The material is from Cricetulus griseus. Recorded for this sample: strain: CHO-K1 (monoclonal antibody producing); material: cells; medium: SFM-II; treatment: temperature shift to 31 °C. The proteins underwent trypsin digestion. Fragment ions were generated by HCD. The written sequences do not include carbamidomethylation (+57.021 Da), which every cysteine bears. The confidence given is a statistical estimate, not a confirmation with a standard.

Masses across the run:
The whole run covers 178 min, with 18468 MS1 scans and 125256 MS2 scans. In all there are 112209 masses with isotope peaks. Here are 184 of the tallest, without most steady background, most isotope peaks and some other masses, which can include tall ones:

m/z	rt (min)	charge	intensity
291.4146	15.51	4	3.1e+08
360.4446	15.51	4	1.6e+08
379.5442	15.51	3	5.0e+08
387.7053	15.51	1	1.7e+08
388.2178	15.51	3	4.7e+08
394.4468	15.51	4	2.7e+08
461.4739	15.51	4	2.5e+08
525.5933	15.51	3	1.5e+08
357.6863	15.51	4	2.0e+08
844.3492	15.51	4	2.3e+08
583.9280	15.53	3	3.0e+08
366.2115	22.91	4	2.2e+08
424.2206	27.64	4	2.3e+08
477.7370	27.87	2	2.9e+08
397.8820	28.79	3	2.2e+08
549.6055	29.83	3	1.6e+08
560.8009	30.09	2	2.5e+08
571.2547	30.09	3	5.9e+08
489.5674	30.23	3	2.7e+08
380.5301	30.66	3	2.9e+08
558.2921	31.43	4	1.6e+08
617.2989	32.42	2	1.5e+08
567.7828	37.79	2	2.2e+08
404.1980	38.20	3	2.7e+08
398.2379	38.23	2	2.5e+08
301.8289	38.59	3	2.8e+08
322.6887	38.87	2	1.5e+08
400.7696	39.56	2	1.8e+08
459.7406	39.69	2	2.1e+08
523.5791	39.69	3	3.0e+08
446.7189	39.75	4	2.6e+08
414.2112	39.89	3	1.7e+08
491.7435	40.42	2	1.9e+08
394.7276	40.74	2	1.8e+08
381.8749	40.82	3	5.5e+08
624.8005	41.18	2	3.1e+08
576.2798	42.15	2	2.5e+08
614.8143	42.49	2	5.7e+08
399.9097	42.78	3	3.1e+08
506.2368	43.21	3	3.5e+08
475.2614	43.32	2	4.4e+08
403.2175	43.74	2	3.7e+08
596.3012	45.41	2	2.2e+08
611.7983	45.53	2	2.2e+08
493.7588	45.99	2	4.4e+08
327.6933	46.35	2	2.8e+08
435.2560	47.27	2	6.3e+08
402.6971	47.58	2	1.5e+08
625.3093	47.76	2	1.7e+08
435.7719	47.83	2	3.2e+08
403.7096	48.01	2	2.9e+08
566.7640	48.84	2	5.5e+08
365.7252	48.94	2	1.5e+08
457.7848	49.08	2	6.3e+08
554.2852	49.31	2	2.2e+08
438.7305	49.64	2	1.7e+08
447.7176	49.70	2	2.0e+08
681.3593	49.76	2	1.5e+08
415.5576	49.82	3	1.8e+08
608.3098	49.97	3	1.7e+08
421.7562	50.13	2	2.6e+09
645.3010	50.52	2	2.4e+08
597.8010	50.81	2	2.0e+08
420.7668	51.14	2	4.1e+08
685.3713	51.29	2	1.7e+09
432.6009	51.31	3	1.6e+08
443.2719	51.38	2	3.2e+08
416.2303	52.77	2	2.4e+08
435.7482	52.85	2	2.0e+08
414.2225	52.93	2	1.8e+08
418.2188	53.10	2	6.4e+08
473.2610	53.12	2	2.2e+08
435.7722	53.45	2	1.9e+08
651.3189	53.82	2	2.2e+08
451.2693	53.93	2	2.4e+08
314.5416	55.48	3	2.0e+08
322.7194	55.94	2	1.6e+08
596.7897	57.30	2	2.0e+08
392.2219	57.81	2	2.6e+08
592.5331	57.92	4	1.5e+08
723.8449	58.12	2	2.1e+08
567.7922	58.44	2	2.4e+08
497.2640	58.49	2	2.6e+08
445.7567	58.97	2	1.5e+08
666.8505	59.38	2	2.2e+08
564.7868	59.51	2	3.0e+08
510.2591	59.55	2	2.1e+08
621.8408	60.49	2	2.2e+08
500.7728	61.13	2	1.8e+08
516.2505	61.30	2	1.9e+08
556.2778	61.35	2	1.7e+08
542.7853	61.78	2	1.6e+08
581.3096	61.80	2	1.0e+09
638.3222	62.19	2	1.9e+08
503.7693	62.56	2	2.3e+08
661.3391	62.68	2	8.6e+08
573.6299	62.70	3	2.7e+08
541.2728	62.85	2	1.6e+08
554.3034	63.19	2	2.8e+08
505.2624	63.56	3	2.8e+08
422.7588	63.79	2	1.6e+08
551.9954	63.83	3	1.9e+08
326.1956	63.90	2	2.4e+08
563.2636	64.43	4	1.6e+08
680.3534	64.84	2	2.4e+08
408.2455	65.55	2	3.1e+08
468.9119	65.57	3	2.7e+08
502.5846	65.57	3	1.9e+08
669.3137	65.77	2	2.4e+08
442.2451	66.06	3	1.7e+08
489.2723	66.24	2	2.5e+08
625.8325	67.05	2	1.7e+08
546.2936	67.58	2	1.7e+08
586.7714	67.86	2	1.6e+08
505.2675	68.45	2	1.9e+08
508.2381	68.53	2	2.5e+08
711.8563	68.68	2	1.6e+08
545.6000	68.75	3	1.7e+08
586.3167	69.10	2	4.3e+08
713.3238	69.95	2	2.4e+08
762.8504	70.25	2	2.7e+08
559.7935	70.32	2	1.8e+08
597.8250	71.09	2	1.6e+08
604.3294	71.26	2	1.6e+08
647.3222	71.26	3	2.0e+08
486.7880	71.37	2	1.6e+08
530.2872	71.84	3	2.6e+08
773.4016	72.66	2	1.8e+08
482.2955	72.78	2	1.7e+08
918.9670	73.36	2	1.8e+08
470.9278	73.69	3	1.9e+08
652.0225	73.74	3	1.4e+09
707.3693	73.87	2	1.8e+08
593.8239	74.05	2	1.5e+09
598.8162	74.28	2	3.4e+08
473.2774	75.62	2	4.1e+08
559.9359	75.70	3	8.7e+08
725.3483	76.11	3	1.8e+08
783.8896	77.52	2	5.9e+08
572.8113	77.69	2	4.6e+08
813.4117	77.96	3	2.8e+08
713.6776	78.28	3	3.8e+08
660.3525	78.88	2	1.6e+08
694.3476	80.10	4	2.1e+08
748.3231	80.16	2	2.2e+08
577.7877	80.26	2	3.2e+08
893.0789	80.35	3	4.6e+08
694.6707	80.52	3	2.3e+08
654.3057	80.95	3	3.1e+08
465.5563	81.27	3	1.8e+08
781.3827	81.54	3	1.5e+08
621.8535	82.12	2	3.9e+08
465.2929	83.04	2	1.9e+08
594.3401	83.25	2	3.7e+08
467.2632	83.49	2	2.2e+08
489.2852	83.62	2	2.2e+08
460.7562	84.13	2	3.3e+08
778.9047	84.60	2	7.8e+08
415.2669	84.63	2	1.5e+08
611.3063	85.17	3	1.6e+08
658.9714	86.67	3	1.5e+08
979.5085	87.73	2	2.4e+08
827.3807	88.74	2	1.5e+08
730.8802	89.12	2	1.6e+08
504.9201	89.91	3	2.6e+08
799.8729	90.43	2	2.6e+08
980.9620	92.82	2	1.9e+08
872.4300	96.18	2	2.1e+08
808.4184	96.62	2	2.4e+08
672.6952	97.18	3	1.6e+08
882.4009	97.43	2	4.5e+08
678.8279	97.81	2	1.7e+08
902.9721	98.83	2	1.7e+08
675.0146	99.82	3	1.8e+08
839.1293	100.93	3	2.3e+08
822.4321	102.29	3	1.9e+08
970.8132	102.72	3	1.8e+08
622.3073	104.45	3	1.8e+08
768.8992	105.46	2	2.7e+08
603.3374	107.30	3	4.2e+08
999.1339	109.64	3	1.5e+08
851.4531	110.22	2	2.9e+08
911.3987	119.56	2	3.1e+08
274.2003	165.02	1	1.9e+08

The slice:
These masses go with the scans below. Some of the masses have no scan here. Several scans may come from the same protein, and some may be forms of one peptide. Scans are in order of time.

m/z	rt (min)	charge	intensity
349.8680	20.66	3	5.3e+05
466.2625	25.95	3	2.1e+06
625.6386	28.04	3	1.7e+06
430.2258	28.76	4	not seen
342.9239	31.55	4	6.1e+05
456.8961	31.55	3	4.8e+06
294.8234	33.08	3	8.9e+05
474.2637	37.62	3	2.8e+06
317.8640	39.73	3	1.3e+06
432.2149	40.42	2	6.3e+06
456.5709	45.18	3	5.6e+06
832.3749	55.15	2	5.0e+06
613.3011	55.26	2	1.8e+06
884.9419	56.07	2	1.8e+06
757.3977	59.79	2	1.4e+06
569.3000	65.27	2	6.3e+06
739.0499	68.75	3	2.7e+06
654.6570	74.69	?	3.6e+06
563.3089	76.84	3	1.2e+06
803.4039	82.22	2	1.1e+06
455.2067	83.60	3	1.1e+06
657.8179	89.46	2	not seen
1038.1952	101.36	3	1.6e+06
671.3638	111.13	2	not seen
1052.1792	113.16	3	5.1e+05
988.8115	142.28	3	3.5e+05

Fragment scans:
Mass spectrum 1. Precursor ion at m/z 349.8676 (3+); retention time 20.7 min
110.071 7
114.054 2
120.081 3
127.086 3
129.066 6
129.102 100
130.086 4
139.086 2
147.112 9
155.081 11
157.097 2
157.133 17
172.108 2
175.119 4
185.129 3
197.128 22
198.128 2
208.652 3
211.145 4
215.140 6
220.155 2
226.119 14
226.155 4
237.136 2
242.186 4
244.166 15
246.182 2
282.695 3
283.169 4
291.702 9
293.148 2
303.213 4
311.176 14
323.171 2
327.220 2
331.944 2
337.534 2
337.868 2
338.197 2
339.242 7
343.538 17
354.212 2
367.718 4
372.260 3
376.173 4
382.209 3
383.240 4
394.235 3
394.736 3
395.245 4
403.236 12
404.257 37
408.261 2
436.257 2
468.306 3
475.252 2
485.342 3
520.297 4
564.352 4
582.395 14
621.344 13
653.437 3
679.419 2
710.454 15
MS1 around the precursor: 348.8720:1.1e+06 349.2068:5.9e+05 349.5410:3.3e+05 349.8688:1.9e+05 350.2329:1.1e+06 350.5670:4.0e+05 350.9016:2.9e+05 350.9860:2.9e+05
Annotated peaks: 110.071 = imm H; 129.102 = y1-H2O; 130.086 = y1-NH3; 147.112 = y1; 215.140 = a2; 246.182 = y2; 311.176 = y5++; 367.718 = y6++; 383.240 = y3; 394.235 = y7-H2O++; 403.236 = y7++; 520.297 = y4; 621.344 = y5
Best match: EIAITHHVK, secure
Source protein: non-specific serine/threonine protein kinase (H671_xg19889, A0A061I1H8)
Further peaks fit a co-eluting peptide: LKPGAPLKPK (3+), giving 242.186 = b2; 244.166 = y2; 372.260 = y3; 485.342 = y4; 564.352 = b6; 582.395 = y5; 710.454 = y7

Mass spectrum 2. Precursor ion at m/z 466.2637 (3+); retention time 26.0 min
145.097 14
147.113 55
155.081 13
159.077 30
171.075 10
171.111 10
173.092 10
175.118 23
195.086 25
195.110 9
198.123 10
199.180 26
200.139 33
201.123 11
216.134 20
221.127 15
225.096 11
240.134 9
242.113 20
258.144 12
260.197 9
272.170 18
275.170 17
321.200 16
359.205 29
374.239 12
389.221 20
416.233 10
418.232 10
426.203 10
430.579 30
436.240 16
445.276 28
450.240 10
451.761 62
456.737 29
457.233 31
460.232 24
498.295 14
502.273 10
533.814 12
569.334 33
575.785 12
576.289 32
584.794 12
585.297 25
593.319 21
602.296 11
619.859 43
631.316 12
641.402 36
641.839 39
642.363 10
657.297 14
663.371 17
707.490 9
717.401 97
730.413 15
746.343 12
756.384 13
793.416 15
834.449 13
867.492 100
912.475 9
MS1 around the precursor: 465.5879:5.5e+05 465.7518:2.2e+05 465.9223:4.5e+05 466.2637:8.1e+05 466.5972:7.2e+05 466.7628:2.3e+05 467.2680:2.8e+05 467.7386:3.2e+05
Annotated peaks: 147.113 = y1; 159.077 = b2; 242.113 = b3-H2O; 258.144 = y2-NH3; 275.170 = y2; 321.200 = y6++; 374.239 = y3; 445.276 = y4; 498.295 = y9++; 533.814 = y10++; 569.334 = y11++; 619.859 = y12++; 641.402 = y6; 663.371 = y13++; 756.384 = b8; 867.492 = y8
Best match: ASTAAKPEPVAVQK, secure
Source protein: PDZ and LIM domain 5 (Pdlim5, A0A8C2N3Z8)

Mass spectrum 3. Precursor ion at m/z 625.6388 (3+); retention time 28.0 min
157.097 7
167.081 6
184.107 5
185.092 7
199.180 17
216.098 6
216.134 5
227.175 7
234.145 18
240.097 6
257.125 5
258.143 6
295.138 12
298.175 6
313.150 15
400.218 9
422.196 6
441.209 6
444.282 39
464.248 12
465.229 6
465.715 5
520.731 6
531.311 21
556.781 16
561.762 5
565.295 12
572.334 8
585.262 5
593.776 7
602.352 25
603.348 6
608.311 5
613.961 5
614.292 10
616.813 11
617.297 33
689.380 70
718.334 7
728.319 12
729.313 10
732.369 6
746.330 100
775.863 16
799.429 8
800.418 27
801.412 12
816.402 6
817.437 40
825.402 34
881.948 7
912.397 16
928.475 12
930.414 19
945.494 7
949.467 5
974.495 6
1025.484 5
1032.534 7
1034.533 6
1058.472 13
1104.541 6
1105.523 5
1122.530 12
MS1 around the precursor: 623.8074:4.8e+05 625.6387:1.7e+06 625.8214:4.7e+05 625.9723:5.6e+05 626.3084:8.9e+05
Annotated peaks: 157.097 = int(PS-CO); 167.081 = int(PS-H2O); 185.092 = int(PS); 216.098 = int(SQ); 216.134 = y2-H2O; 234.145 = y2; 257.125 = int(QQ); 295.138 = int(PSQ-H2O); 298.175 = int(SPL); 313.150 = int(PSQ); 400.218 = y8-H2O++; 422.196 = b8++; 441.209 = int(PSQQ); 444.282 = y4; 464.248 = y9-H2O++; 465.715 = b9++; 520.731 = b10-H2O++; 531.311 = y5; 556.781 = y11-NH3++; 565.295 = y11++; 585.262 = b11-NH3++; 593.776 = b11++; 602.352 = y6; 617.297 = b6; 689.380 = y7; 718.334 = a7; 728.319 = b7-H2O; 729.313 = b7-NH3; 746.330 = b7; 799.429 = y8-H2O; 800.418 = y8-NH3; 817.437 = y8; 912.397 = b9-H2O; 928.475 = y9-NH3; 930.414 = b9; 945.494 = y9; 1032.534 = y10; 1058.472 = b10
Best match: KANSSEEPSQQSASPLSK, secure
Source protein: PDZ and LIM domain 5 (Pdlim5, A0A8C2N3Z8)

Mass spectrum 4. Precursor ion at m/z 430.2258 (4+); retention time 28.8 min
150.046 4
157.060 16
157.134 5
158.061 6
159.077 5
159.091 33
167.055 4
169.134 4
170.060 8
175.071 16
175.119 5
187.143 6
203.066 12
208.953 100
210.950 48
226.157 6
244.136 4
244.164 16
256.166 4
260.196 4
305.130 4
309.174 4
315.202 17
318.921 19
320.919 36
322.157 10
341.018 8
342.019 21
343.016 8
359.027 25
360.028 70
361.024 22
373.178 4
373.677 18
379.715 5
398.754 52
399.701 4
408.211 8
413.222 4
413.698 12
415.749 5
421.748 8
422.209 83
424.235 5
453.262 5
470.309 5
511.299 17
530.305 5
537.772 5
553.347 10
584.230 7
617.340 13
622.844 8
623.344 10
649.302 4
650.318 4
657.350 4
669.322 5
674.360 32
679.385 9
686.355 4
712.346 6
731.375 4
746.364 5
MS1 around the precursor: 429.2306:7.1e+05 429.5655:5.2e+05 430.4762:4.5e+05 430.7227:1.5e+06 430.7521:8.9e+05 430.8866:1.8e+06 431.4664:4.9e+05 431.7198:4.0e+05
Annotated peaks: 175.071 = a2; 203.066 = b2; 256.166 = y5++; 315.202 = y3; 379.715 = y15++++; 453.262 = y13+++; 530.305 = y10++; 622.844 = y12++; 623.344 = y12++ isotope; 679.385 = y13++
Best match: SDSALNAHGPEKPVPAK, probable
Source protein: DNA topoisomerase 2-alpha (TOP2A, P41515)

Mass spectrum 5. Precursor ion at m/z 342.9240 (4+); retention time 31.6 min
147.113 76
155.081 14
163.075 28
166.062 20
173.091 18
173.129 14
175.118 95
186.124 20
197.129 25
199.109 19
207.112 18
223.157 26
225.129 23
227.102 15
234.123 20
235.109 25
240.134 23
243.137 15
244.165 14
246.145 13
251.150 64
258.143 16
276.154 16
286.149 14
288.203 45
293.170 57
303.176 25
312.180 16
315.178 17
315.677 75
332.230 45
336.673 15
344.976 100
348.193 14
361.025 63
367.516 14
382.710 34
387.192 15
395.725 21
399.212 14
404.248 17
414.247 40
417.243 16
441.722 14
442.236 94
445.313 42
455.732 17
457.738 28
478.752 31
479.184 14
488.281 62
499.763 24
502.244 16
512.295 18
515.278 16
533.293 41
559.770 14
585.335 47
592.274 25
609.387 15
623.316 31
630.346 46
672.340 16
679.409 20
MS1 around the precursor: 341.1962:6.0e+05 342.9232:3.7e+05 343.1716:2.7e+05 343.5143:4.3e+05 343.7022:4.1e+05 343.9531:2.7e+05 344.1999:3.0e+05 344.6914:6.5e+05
Annotated peaks: 147.113 = y1; 223.157 = a2; 251.150 = b2; 258.143 = y2-H2O; 276.154 = y2; 315.677 = y5++; 404.248 = y3; 502.244 = y8-H2O++; 515.278 = y4-H2O; 533.293 = y4; 559.770 = y9++; 592.274 = b5; 630.346 = y5
Best match: LHPEDFPEKEK, secure
Source protein: NADH dehydrogenase [ubiquinone] 1 subunit C2 (Ndufc2, G3I5D2)

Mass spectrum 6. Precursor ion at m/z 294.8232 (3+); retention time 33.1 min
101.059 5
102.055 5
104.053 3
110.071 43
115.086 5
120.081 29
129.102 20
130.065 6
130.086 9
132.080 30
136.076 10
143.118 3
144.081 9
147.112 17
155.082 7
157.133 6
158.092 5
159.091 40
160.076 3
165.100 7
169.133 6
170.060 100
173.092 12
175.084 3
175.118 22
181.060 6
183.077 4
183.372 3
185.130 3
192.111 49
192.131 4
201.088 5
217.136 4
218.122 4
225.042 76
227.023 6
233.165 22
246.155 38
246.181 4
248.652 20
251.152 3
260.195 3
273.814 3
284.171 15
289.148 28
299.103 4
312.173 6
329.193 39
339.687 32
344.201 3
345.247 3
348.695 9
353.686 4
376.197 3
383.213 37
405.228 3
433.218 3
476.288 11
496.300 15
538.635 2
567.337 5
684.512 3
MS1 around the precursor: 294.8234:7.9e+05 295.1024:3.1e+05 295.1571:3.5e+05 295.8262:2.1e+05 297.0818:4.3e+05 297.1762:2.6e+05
Annotated peaks: 102.055 = imm E; 110.071 = imm H; 158.092 = y1-NH3; 159.091 = imm W; 173.092 = int(EA-CO); 175.118 = y1; 183.077 = int(EA-H2O); 192.111 = y3++; 201.088 = int(EA); 246.155 = y2; 248.652 = y4++; 251.152 = int(LH); 284.171 = y5++; 289.148 = precursor-NH3+++; 339.687 = y6-H2O++; 348.695 = y6++; 383.213 = y3; 496.300 = y4; 567.337 = y5
Best match: WEALHAR, secure
Source protein: Holocytochrome c-type synthase (LOC100763541, G3IDF9)

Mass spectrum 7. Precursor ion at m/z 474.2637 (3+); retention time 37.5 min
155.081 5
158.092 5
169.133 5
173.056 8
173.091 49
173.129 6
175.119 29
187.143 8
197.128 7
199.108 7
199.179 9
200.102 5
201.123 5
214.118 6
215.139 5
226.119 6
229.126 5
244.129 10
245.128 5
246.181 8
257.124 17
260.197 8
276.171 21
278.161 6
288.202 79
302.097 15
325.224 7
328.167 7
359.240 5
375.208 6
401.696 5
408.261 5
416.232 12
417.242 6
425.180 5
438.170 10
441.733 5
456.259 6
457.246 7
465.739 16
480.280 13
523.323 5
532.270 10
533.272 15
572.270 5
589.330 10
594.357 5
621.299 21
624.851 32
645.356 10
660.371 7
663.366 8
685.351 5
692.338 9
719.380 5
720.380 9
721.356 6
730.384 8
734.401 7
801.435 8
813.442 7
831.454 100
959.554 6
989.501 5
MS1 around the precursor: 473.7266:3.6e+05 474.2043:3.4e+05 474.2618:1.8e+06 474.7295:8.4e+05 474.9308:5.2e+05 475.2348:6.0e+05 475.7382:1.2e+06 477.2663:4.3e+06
Annotated peaks: 155.081 = b2-H2O; 173.091 = b2; 201.123 = y4-NH3++; 214.118 = int(AAA); 226.119 = b3-H2O; 244.129 = b3; 260.197 = y2; 416.232 = y9++; 480.280 = y10++; 589.330 = y12++; 624.851 = y13++; 645.356 = y7-H2O; 660.371 = y14++; 663.366 = y7; 734.401 = y8; 813.442 = y9-H2O; 831.454 = y9; 959.554 = y10
Best match: TAAAFKPAGSTSAIK, secure
Source protein: PDZ and LIM domain 5 (Pdlim5, A0A8C2N3Z8)

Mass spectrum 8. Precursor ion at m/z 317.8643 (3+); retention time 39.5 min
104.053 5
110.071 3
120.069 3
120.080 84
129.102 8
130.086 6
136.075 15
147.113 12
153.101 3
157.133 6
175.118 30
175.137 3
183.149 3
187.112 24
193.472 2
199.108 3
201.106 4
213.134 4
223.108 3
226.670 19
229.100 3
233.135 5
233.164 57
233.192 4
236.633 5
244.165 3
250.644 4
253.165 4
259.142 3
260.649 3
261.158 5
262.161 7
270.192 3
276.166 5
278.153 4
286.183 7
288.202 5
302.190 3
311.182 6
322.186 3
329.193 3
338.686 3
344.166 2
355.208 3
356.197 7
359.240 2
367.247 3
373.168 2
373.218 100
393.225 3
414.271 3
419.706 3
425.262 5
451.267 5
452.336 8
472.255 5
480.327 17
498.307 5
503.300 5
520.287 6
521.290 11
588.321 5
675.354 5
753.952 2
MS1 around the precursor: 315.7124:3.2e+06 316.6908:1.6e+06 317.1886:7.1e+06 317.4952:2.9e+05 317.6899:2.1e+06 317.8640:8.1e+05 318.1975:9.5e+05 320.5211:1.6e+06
Annotated peaks: 104.053 = imm M; 129.102 = y1-H2O; 130.086 = y1-NH3; 147.113 = y1; 175.118 = b3-H2O++; 236.633 = y4++; 253.165 = b2-NH3; 270.192 = b2; 278.153 = y2; 367.247 = b3; 452.336 = a4; 472.255 = y4; 480.327 = b4
Best match: IRPLPPMK, secure
Source protein: Large ribosomal subunit protein uL2m (H671_1g1515, A0A061ILV1)

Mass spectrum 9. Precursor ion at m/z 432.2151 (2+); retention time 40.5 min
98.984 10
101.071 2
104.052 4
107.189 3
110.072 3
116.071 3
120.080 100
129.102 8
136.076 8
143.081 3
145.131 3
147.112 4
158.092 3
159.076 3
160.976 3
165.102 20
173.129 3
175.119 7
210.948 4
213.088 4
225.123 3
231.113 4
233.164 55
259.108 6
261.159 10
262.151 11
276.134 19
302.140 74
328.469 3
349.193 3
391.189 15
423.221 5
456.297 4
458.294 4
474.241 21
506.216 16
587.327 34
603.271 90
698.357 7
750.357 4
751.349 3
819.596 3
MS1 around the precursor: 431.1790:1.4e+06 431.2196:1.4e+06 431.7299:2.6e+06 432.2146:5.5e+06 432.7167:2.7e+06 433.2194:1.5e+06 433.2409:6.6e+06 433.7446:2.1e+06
Annotated peaks: 120.080 = imm F; 158.092 = y1-NH3; 175.119 = y1; 213.088 = int(PD); 233.164 = a2; 261.159 = b2; 262.151 = y2; 302.140 = y5++; 391.189 = y3; 506.216 = y4; 603.271 = y5
Best match: FLPDESR, secure
Source protein: NADH dehydrogenase [ubiquinone] 1 subunit C2 (Ndufc2, G3I5D2)

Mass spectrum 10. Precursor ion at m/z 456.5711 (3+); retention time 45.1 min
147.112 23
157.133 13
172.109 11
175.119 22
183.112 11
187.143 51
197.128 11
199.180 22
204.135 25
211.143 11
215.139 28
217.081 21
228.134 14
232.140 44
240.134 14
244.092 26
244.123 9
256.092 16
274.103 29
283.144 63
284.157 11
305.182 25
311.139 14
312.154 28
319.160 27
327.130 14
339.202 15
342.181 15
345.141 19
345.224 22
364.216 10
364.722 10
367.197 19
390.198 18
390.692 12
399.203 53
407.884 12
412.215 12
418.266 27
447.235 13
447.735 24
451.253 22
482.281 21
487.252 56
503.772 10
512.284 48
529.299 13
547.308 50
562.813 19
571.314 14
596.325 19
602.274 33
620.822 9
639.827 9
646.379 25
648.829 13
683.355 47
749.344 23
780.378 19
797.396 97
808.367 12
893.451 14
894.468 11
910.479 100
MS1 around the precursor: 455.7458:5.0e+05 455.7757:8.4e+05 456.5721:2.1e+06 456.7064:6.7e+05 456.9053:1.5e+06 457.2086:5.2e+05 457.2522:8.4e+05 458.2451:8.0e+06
Annotated peaks: 175.119 = y1; 187.143 = int(TI-CO); 197.128 = int(TI-H2O); 215.139 = int(TI); 217.081 = int(DT); 228.134 = int(LN); 232.140 = y2; 244.092 = b3; 256.092 = int(GDT-H2O); 274.103 = int(GDT); 327.130 = b4-H2O; 342.181 = y6++; 345.141 = b4; 345.224 = y3; 390.198 = y7-H2O++; 390.692 = y7-NH3++; 399.203 = y7++; 447.235 = y8-NH3++; 482.281 = y4; 503.772 = y9-NH3++; 512.284 = y9++; 562.813 = y10++; 571.314 = b6; 596.325 = y5; 639.827 = y12-H2O++; 648.829 = y12++; 683.355 = y6; 780.378 = y7-NH3; 797.396 = y7; 893.451 = y8-NH3; 910.479 = y8
Best match: AGDTILNSNHIGR, secure
Source protein: Large ribosomal subunit protein uL2m (H671_1g1515, A0A061ILV1)

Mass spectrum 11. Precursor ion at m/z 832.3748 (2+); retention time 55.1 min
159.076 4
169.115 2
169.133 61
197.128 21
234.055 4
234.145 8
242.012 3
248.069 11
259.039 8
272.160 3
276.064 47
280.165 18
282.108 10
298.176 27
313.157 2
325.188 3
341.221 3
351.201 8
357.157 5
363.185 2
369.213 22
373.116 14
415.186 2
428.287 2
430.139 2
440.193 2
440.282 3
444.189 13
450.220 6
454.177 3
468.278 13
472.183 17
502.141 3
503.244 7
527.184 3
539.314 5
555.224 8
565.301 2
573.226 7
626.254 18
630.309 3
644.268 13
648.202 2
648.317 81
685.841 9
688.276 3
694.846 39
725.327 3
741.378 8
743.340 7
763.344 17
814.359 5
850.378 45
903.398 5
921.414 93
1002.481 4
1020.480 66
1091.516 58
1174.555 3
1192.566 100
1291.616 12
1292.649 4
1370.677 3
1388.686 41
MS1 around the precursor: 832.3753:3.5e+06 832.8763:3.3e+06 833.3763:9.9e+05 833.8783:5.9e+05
Annotated peaks: 159.076 = int(AS); 169.133 = int(PV-CO); 197.128 = int(PV); 234.145 = y2; 248.069 = a2; 272.160 = int(VTA); 276.064 = b2; 280.165 = int(PVT-H2O); 298.176 = int(PVT); 357.157 = int(CPV); 363.185 = y3; 369.213 = int(PVTA); 373.116 = b3; 444.189 = a4; 450.220 = y4; 454.177 = b4-H2O; 468.278 = int(PVTAV); 472.183 = b4; 539.314 = int(PVTAVA); 555.224 = b5-H2O; 573.226 = b5; 626.254 = b6-H2O; 630.309 = y6-H2O; 644.268 = b6; 648.317 = y6; 685.841 = y14-H2O++; 694.846 = y14++; 725.327 = b7-H2O; 743.340 = b7; 763.344 = y7; 850.378 = y8; 903.398 = y9-H2O; 921.414 = y9; 1020.480 = y10; 1091.516 = y11; 1174.555 = y12-H2O; 1192.566 = y12; 1370.677 = y14-H2O; 1388.686 = y14
Best match: DCPVTAVASDPTSESK, secure
Source protein: Holocytochrome c-type synthase (LOC100763541, G3IDF9)

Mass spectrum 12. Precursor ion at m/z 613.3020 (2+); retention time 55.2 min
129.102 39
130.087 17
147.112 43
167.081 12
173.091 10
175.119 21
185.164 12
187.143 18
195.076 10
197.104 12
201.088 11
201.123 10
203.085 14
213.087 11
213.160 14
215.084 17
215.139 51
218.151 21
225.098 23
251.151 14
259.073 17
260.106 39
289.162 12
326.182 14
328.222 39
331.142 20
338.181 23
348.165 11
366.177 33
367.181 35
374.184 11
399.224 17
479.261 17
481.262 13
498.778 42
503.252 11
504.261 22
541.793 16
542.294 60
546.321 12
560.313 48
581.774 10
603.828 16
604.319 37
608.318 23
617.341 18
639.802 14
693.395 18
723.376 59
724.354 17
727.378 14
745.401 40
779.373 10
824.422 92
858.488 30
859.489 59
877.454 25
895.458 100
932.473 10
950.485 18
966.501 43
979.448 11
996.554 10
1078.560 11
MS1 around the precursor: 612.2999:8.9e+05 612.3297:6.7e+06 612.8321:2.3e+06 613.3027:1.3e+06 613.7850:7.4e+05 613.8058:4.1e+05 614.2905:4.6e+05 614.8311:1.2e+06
Annotated peaks: 175.119 = y1; 260.106 = b3; 289.162 = y2; 331.142 = b4; 560.313 = y5; 723.376 = y6; 824.422 = y7; 877.454 = y8-H2O; 895.458 = y8; 966.501 = y9
Best match: GAMAATYSALNR, secure
Source protein: non-specific serine/threonine protein kinase (H671_xg19889, A0A061I1H8)

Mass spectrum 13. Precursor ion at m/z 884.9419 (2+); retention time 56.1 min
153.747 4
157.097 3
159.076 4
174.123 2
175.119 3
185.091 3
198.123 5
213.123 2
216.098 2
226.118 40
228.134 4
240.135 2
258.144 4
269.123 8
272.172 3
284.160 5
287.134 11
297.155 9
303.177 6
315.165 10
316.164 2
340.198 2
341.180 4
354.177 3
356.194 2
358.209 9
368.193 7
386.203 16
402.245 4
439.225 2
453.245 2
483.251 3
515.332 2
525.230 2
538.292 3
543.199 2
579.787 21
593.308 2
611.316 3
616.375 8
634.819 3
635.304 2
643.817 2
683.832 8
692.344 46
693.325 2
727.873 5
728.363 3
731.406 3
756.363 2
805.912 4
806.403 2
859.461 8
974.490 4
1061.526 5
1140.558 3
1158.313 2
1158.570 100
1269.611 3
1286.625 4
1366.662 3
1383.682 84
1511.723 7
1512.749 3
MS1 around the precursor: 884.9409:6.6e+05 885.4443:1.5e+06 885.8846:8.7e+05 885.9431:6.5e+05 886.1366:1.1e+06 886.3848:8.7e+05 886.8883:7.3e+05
Annotated peaks: 157.097 = int(VG); 159.076 = b2; 175.119 = y1; 185.091 = int(PS); 198.123 = int(PQ-CO); 226.118 = int(PQ); 228.134 = int(VQ); 240.135 = b3-H2O; 258.144 = b3; 297.155 = b4-H2O; 303.177 = y2; 315.165 = b4; 354.177 = int(GAPQ); 358.209 = a5; 368.193 = b5-H2O; 386.203 = b5; 402.245 = y3; 483.251 = b6; 515.332 = y4; 525.230 = int(PQPSD); 543.199 = int(PSDQD); 579.787 = y10++; 593.308 = b7-H2O; 611.316 = b7; 616.375 = y5; 634.819 = y11-H2O++; 635.304 = y11-NH3++; 643.817 = y11++; 683.832 = y12-NH3++; 692.344 = y12++; 727.873 = y13++; 731.406 = y6; 805.912 = y15++; 859.461 = y7; 974.490 = y8; 1061.526 = y9; 1140.558 = y10-H2O; 1158.570 = y10; 1269.611 = y11-NH3; 1286.625 = y11; 1366.662 = y12-NH3; 1383.682 = y12; 1511.723 = y14
Best match: SAVGAPQPSDQDTLVQR, secure
Source protein: PDZ and LIM domain 5 (Pdlim5, A0A8C2N3Z8)

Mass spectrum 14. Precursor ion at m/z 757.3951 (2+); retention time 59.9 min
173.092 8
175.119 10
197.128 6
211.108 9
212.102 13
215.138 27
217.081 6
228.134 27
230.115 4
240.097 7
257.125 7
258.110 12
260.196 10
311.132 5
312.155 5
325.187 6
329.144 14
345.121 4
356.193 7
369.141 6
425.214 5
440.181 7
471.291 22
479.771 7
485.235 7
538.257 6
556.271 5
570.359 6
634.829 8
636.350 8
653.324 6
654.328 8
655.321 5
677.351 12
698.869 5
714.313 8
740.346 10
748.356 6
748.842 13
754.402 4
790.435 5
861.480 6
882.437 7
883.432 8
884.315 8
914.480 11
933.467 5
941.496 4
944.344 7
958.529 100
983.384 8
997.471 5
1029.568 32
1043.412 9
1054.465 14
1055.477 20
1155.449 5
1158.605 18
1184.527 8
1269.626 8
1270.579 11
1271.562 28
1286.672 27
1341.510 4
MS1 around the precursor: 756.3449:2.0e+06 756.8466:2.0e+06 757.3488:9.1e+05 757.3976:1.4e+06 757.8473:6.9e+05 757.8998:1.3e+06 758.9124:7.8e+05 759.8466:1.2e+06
Annotated peaks: 175.119 = y1; 197.128 = int(LT-H2O); 211.108 = b2-NH3; 215.138 = int(LT); 228.134 = b2; 230.115 = int(QE-CO); 240.097 = int(QE-H2O); 257.125 = int(QQ); 258.110 = int(QE); 329.144 = int(QEA); 356.193 = b3; 479.771 = y9++; 485.235 = b4; 538.257 = b5-H2O; 556.271 = b5; 634.829 = y12-H2O++; 653.324 = b6; 677.351 = y6; 698.869 = y13-H2O++; 790.435 = y7; 861.480 = y8; 941.496 = y9-NH3; 958.529 = y9; 1029.568 = y10; 1158.605 = y11; 1269.626 = y12-NH3; 1286.672 = y12
Best match: VQQEAPALTNLSSR, probable
Source protein: RNA helicase (Ddx28, G3HKW3)

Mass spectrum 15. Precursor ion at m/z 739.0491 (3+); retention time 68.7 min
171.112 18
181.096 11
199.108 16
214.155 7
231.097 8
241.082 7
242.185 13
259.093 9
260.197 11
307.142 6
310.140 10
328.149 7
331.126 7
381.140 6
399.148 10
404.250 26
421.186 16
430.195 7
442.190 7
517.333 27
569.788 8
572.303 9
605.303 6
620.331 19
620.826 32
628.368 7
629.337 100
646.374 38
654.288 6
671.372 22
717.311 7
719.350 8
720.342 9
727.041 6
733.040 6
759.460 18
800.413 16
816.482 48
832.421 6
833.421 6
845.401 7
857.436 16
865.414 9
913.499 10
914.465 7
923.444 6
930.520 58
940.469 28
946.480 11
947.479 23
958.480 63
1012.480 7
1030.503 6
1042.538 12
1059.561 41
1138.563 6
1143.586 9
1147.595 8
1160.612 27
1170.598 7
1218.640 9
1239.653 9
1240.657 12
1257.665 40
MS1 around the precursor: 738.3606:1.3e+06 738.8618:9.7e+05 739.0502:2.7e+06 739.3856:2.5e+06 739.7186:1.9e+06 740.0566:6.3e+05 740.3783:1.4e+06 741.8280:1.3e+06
Annotated peaks: 171.112 = int(GL); 181.096 = int(TP-H2O); 199.108 = int(TP); 231.097 = int(TE); 242.185 = b2; 260.197 = y2; 310.140 = int(PTE-H2O); 328.149 = int(PTE); 331.126 = int(SEN); 404.250 = y4; 430.195 = int(SENV); 442.190 = int(PTEN); 517.333 = y5; 569.788 = b11-H2O++; 572.303 = b5; 620.331 = y12-H2O++; 620.826 = y12-NH3++; 628.368 = y6-H2O; 629.337 = y12++; 646.374 = y6; 671.372 = b6; 720.342 = b14-NH3++; 733.040 = precursor-H2O+++; 759.460 = y7; 800.413 = b7; 816.482 = y8; 857.436 = b8; 913.499 = y9-NH3; 930.520 = y9; 940.469 = b9-H2O; 958.480 = b9; 1042.538 = y10-NH3; 1059.561 = y10; 1138.563 = b11-H2O; 1143.586 = y11-NH3; 1160.612 = y11; 1239.653 = y12-H2O; 1240.657 = y12-H2O isotope; 1257.665 = y12
Best match: IKSENVEGTPTENGLELGSLK, secure
Source protein: DNA topoisomerase 2-alpha (TOP2A, P41515)

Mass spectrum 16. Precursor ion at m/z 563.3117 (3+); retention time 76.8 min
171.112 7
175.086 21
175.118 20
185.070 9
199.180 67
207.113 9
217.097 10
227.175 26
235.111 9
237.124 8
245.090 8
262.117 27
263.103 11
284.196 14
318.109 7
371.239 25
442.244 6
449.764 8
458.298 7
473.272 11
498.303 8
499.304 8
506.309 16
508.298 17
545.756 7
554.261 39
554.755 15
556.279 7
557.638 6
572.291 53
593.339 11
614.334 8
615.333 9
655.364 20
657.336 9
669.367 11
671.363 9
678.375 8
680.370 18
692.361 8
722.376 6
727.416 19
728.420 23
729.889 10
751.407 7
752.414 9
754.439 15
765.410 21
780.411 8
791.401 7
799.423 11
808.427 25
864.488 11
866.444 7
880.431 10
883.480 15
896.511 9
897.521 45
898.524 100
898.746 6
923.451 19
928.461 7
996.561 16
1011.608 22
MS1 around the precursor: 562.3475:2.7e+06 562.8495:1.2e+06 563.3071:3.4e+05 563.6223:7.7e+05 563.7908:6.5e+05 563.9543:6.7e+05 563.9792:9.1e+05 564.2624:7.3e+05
Annotated peaks: 175.118 = y1; 371.239 = y3; 442.244 = y7++; 508.298 = y4; 557.638 = precursor-NH3+++; 655.364 = y5; 692.361 = b6; 729.889 = y12++; 754.439 = y6; 780.411 = y13++; 866.444 = y7-NH3; 883.480 = y7; 996.561 = y8
Best match: KTYGEILEVFHPVR, probable
Source protein: NADH dehydrogenase [ubiquinone] 1 subunit C2 (Ndufc2, G3I5D2)

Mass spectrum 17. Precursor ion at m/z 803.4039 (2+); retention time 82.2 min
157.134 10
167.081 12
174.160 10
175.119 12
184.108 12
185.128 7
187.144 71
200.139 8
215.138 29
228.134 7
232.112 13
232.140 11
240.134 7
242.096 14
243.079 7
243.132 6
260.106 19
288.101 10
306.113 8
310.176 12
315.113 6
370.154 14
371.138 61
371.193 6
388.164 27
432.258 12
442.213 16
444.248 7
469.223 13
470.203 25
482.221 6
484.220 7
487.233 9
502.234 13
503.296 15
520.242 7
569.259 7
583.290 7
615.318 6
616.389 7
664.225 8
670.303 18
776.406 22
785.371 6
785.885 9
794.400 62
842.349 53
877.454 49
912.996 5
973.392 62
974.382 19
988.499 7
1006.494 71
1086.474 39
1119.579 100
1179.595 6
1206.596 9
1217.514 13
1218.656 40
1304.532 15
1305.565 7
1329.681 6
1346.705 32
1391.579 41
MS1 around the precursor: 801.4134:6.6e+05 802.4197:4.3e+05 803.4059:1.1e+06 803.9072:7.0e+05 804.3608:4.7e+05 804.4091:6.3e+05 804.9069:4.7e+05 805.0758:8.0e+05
Annotated peaks: 157.134 = int(IA-CO); 175.119 = y1; 185.128 = int(IA); 200.139 = int(QV-CO); 215.138 = int(LE-CO); 228.134 = int(QV); 232.112 = a2; 232.140 = y2; 242.096 = b2-H2O; 243.079 = b2-NH3; 243.132 = int(LE); 260.106 = b2; 370.154 = b3-H2O; 371.138 = b3-NH3; 388.164 = b3; 432.258 = y4; 469.223 = b4-H2O; 470.203 = b4-NH3; 487.233 = b4; 503.296 = y5; 583.290 = b5-NH3; 776.406 = y7; 794.400 = precursor-H2O++; 877.454 = y8; 1006.494 = y9; 1119.579 = y10; 1218.656 = y11; 1329.681 = y12-NH3; 1346.705 = y12
Best match: QMQVLETCIATVGR, secure
Source protein: Large ribosomal subunit protein uL2m (H671_1g1515, A0A061ILV1)

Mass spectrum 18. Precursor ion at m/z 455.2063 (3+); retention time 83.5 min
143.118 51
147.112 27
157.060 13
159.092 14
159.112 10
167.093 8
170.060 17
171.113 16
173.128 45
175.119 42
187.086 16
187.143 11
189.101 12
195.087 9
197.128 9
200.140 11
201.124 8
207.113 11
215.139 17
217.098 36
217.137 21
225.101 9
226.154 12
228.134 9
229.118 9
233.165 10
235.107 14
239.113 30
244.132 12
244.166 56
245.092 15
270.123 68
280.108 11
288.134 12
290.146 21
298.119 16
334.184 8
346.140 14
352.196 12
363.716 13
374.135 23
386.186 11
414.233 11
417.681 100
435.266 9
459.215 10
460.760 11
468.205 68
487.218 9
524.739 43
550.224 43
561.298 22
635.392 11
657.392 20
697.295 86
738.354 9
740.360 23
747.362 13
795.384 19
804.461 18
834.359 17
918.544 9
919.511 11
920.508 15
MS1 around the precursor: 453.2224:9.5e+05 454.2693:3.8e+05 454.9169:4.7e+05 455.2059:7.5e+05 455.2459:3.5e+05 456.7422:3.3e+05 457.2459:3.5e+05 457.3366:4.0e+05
Annotated peaks: 159.092 = imm W; 175.119 = y1; 288.134 = a2; 290.146 = y2; 298.119 = b2-H2O; 334.184 = int(LTH-H2O); 352.196 = int(LTH); 417.681 = y6++; 468.205 = y7++; 550.224 = y4; 697.295 = y5; 834.359 = y6
Best match: EWLTHFMEDR, secure
Source protein: DNA topoisomerase 2-alpha (TOP2A, P41515)

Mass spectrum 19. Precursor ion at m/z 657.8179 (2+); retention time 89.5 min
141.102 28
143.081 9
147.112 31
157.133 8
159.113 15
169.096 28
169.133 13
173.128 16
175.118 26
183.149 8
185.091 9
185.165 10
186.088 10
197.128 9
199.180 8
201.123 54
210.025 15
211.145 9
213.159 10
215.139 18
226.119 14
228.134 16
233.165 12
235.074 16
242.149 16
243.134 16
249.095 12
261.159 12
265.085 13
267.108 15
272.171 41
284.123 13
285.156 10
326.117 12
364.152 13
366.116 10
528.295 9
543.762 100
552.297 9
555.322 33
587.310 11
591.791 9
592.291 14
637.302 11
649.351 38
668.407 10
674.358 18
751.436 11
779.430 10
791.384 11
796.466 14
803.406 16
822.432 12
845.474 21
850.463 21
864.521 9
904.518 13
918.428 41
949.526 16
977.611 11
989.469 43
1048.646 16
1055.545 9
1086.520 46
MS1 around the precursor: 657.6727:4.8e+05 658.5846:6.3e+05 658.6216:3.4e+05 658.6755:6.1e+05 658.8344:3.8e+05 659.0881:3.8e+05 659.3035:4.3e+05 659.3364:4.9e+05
Annotated peaks: 175.118 = y1; 201.123 = a2; 284.123 = int(PAD); 528.295 = y4-NH3; 543.762 = y9++; 591.791 = y10-NH3++; 674.358 = y5; 803.406 = y6; 918.428 = y7; 989.469 = y8; 1086.520 = y9
Best match: DLPADEELWAR, secure
Source protein: Protein NNX3 (A0A8C2MPK4)

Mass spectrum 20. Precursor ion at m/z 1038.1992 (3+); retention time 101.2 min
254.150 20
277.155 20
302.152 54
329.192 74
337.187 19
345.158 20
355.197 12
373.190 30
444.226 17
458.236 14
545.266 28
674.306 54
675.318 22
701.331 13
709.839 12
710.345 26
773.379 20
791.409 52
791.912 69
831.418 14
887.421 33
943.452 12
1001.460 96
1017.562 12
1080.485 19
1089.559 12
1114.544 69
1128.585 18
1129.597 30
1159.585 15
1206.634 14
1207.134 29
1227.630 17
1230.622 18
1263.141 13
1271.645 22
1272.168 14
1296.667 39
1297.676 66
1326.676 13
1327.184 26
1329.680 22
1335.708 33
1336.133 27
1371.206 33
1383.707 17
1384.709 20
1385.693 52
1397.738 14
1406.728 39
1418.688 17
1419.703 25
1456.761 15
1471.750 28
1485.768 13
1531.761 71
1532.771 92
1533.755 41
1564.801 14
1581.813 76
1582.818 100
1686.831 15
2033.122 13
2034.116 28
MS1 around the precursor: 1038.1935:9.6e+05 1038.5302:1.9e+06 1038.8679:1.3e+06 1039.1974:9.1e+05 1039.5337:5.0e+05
Annotated peaks: 254.150 = int(PVG); 302.152 = b3; 329.192 = y3; 355.197 = int(PVGT); 373.190 = b4; 444.226 = b5; 458.236 = y4; 545.266 = y5; 674.306 = y6; 701.331 = b7; 709.839 = b15++; 773.379 = y7; 791.409 = y15++; 791.912 = y15++ isotope; 887.421 = y8; 1001.460 = y9; 1080.485 = b11; 1114.544 = y10; 1206.634 = y24++; 1207.134 = y24++ isotope; 1227.630 = y11; 1326.676 = y26-NH3++; 1327.184 = y26-NH3++ isotope; 1383.707 = b28-H2O++; 1385.693 = y13; 1418.688 = b15; 1419.703 = b15 isotope; 1531.761 = b16; 1532.771 = b16 isotope; 1564.801 = y15-NH3; 1581.813 = y15; 1582.818 = y15 isotope; 2033.122 = y20; 2034.116 = y20 isotope
Best match: MAVAAQEGNAHPLGALPVGTLINNVESEPGR, secure
Source protein: Large ribosomal subunit protein uL2m (H671_1g1515, A0A061ILV1)

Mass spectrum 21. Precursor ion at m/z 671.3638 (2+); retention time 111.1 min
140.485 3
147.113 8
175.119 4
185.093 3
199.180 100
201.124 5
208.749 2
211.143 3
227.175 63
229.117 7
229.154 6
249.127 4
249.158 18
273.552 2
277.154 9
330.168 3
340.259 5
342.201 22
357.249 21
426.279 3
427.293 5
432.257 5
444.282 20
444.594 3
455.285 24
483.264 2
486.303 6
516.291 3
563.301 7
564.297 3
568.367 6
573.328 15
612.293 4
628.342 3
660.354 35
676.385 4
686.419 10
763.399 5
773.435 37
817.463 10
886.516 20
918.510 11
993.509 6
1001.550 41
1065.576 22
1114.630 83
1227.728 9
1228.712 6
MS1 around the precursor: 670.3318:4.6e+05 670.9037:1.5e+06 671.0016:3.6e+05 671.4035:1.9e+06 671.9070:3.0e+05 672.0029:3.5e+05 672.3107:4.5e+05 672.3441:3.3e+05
Annotated peaks: 175.119 = y1; 249.158 = a2; 277.154 = b2; 486.303 = y4; 686.419 = y6; 817.463 = y7; 918.510 = y8; 1065.576 = y9
Best match: YIFTMLSPLTR, secure
Source protein: DNA topoisomerase 2-alpha (TOP2A, P41515)
Further peaks fit a co-eluting peptide: IILDLISESPIK (2+), giving 147.113 = y1; 227.175 = b2; 340.259 = b3; 357.249 = y3; 444.282 = y4; 455.285 = b4; 568.367 = b5; 573.328 = y5; 660.354 = y6; 773.435 = y7; 1001.550 = y9; 1114.630 = y10

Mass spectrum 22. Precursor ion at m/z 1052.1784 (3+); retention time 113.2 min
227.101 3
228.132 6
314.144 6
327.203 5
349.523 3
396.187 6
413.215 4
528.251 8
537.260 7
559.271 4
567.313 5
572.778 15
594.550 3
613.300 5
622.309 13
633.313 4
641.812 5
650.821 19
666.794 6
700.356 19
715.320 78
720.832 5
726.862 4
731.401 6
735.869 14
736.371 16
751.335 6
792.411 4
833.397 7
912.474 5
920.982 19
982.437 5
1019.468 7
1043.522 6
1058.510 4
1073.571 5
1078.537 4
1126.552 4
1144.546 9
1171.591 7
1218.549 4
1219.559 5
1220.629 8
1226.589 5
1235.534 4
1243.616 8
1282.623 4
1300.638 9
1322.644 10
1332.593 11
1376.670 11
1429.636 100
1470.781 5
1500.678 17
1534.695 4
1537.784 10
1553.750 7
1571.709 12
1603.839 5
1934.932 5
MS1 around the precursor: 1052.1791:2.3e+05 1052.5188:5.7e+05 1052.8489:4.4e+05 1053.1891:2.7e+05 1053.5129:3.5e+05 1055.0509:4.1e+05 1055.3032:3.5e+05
Annotated peaks: 228.132 = int(AVG); 314.144 = b3; 327.203 = int(AVGV); 396.187 = b4-NH3; 413.215 = b4; 559.271 = y4-H2O; 666.794 = y12++; 715.320 = y13++; 833.397 = y7; 1019.468 = y9; 1126.552 = b11-H2O; 1144.546 = b11; 1226.589 = b12-NH3; 1235.534 = y11; 1243.616 = b12; 1282.623 = b13-H2O; 1300.638 = b13; 1332.593 = y12; 1429.636 = y13; 1500.678 = y14; 1571.709 = y15
Best match: QNAVTDLTTEAVGVAIAAPPSEGEANAELCR, probable
Source protein: Putative UPF0235 protein C15orf40 like protein (H671_3g8773, A0A061IC18)

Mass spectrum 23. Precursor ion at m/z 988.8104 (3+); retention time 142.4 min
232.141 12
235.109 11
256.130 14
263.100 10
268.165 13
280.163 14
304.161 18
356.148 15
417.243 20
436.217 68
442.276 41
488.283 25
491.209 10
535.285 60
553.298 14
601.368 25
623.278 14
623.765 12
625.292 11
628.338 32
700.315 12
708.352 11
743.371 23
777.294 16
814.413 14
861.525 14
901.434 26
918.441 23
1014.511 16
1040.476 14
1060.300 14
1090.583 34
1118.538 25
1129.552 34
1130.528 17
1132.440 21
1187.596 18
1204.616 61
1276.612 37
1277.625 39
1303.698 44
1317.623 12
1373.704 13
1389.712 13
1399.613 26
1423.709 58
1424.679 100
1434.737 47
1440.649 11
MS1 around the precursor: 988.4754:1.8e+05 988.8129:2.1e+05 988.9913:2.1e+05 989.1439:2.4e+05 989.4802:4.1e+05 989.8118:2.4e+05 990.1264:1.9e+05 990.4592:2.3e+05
Annotated peaks: 235.109 = a2; 263.100 = b2; 304.161 = y2; 417.243 = y3; 488.283 = y4; 491.209 = b4; 601.368 = y5; 777.294 = b7; 861.525 = y7; 1090.583 = y9; 1132.440 = b10; 1187.596 = y10-NH3; 1204.616 = y10; 1303.698 = y11; 1399.613 = b13-H2O; 1434.737 = y12
Best match: FDLDGDNPEEIATIMVNNDFILAIER, secure
Source protein: non-specific serine/threonine protein kinase (Wnk1, A0A9J7JQZ1)

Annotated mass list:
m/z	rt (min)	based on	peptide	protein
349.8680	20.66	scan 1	EIAITHHVK	non-specific serine/threonine protein kinase (A0A061I1H8)
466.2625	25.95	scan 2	ASTAAKPEPVAVQK	Pdlim5
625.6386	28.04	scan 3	KANSSEEPSQQSASPLSK	Pdlim5
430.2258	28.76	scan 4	SDSALNAHGPEKPVPAK	TOP2A
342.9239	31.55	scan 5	LHPEDFPEKEK	Ndufc2
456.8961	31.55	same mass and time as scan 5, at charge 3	LHPEDFPEKEK	Ndufc2
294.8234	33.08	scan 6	WEALHAR	Holocytochrome c-type synthase (G3IDF9)
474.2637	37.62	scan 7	TAAAFKPAGSTSAIK	Pdlim5
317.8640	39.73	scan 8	IRPLPPMK	Large ribosomal subunit protein uL2m (A0A061ILV1)
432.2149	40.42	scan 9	FLPDESR	Ndufc2
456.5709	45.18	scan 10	AGDTILNSNHIGR	Large ribosomal subunit protein uL2m (A0A061ILV1)
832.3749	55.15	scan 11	DCPVTAVASDPTSESK	Holocytochrome c-type synthase (G3IDF9)
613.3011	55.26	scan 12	GAMAATYSALNR	non-specific serine/threonine protein kinase (A0A061I1H8)
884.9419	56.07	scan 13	SAVGAPQPSDQDTLVQR	Pdlim5
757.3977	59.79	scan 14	VQQEAPALTNLSSR	Ddx28
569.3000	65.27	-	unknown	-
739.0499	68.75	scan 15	IKSENVEGTPTENGLELGSLK	TOP2A
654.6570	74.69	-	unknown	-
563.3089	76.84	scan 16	KTYGEILEVFHPVR	Ndufc2
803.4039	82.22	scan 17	QMQVLETCIATVGR	Large ribosomal subunit protein uL2m (A0A061ILV1)
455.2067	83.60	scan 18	EWLTHFMEDR	TOP2A
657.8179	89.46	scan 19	DLPADEELWAR	Protein NNX3 (A0A8C2MPK4)
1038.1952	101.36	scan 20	MAVAAQEGNAHPLGALPVGTLINNVESEPGR	Large ribosomal subunit protein uL2m (A0A061ILV1)
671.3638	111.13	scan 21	YIFTMLSPLTR	TOP2A
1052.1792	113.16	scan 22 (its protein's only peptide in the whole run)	QNAVTDLTTEAVGVAIAAPPSEGEANAELCR	Putative UPF0235 protein C15orf40 like protein (A0A061IC18) (rests on one peptide)
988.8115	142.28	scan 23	FDLDGDNPEEIATIMVNNDFILAIER	Wnk1

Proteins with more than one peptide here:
- Scans 1 and 12: 2 peptides of non-specific serine/threonine protein kinase (H671_xg19889, A0A061I1H8). These scans cover residues 45-53 and 697-708 of its 904 residues.
- Scans 2, 3, 7 and 13: 4 peptides of PDZ and LIM domain 5 (Pdlim5, A0A8C2N3Z8). These scans cover residues 84-97, 305-322, 341-355 and 387-403 of its 592 residues.
- Scans 4, 15, 18 and 21: 4 peptides of DNA topoisomerase 2-alpha (TOP2A, P41515). These scans cover residues 662-671, 804-814, 1234-1254 and 1438-1454 of its 1526 residues.
- Scans 5, 9 and 16: 3 peptides of NADH dehydrogenase [ubiquinone] 1 subunit C2 (Ndufc2, G3I5D2). These scans cover residues 13-19 and 96-120 of its 120 residues.
- Scans 6 and 11: 2 peptides of Holocytochrome c-type synthase (LOC100763541, G3IDF9). These scans cover residues 38-53 and 172-178 of its 272 residues.
- Scans 8, 10, 17 and 20: 4 peptides of Large ribosomal subunit protein uL2m (H671_1g1515, A0A061ILV1). These scans cover residues 163-206, 237-250 and 290-297 of its 310 residues.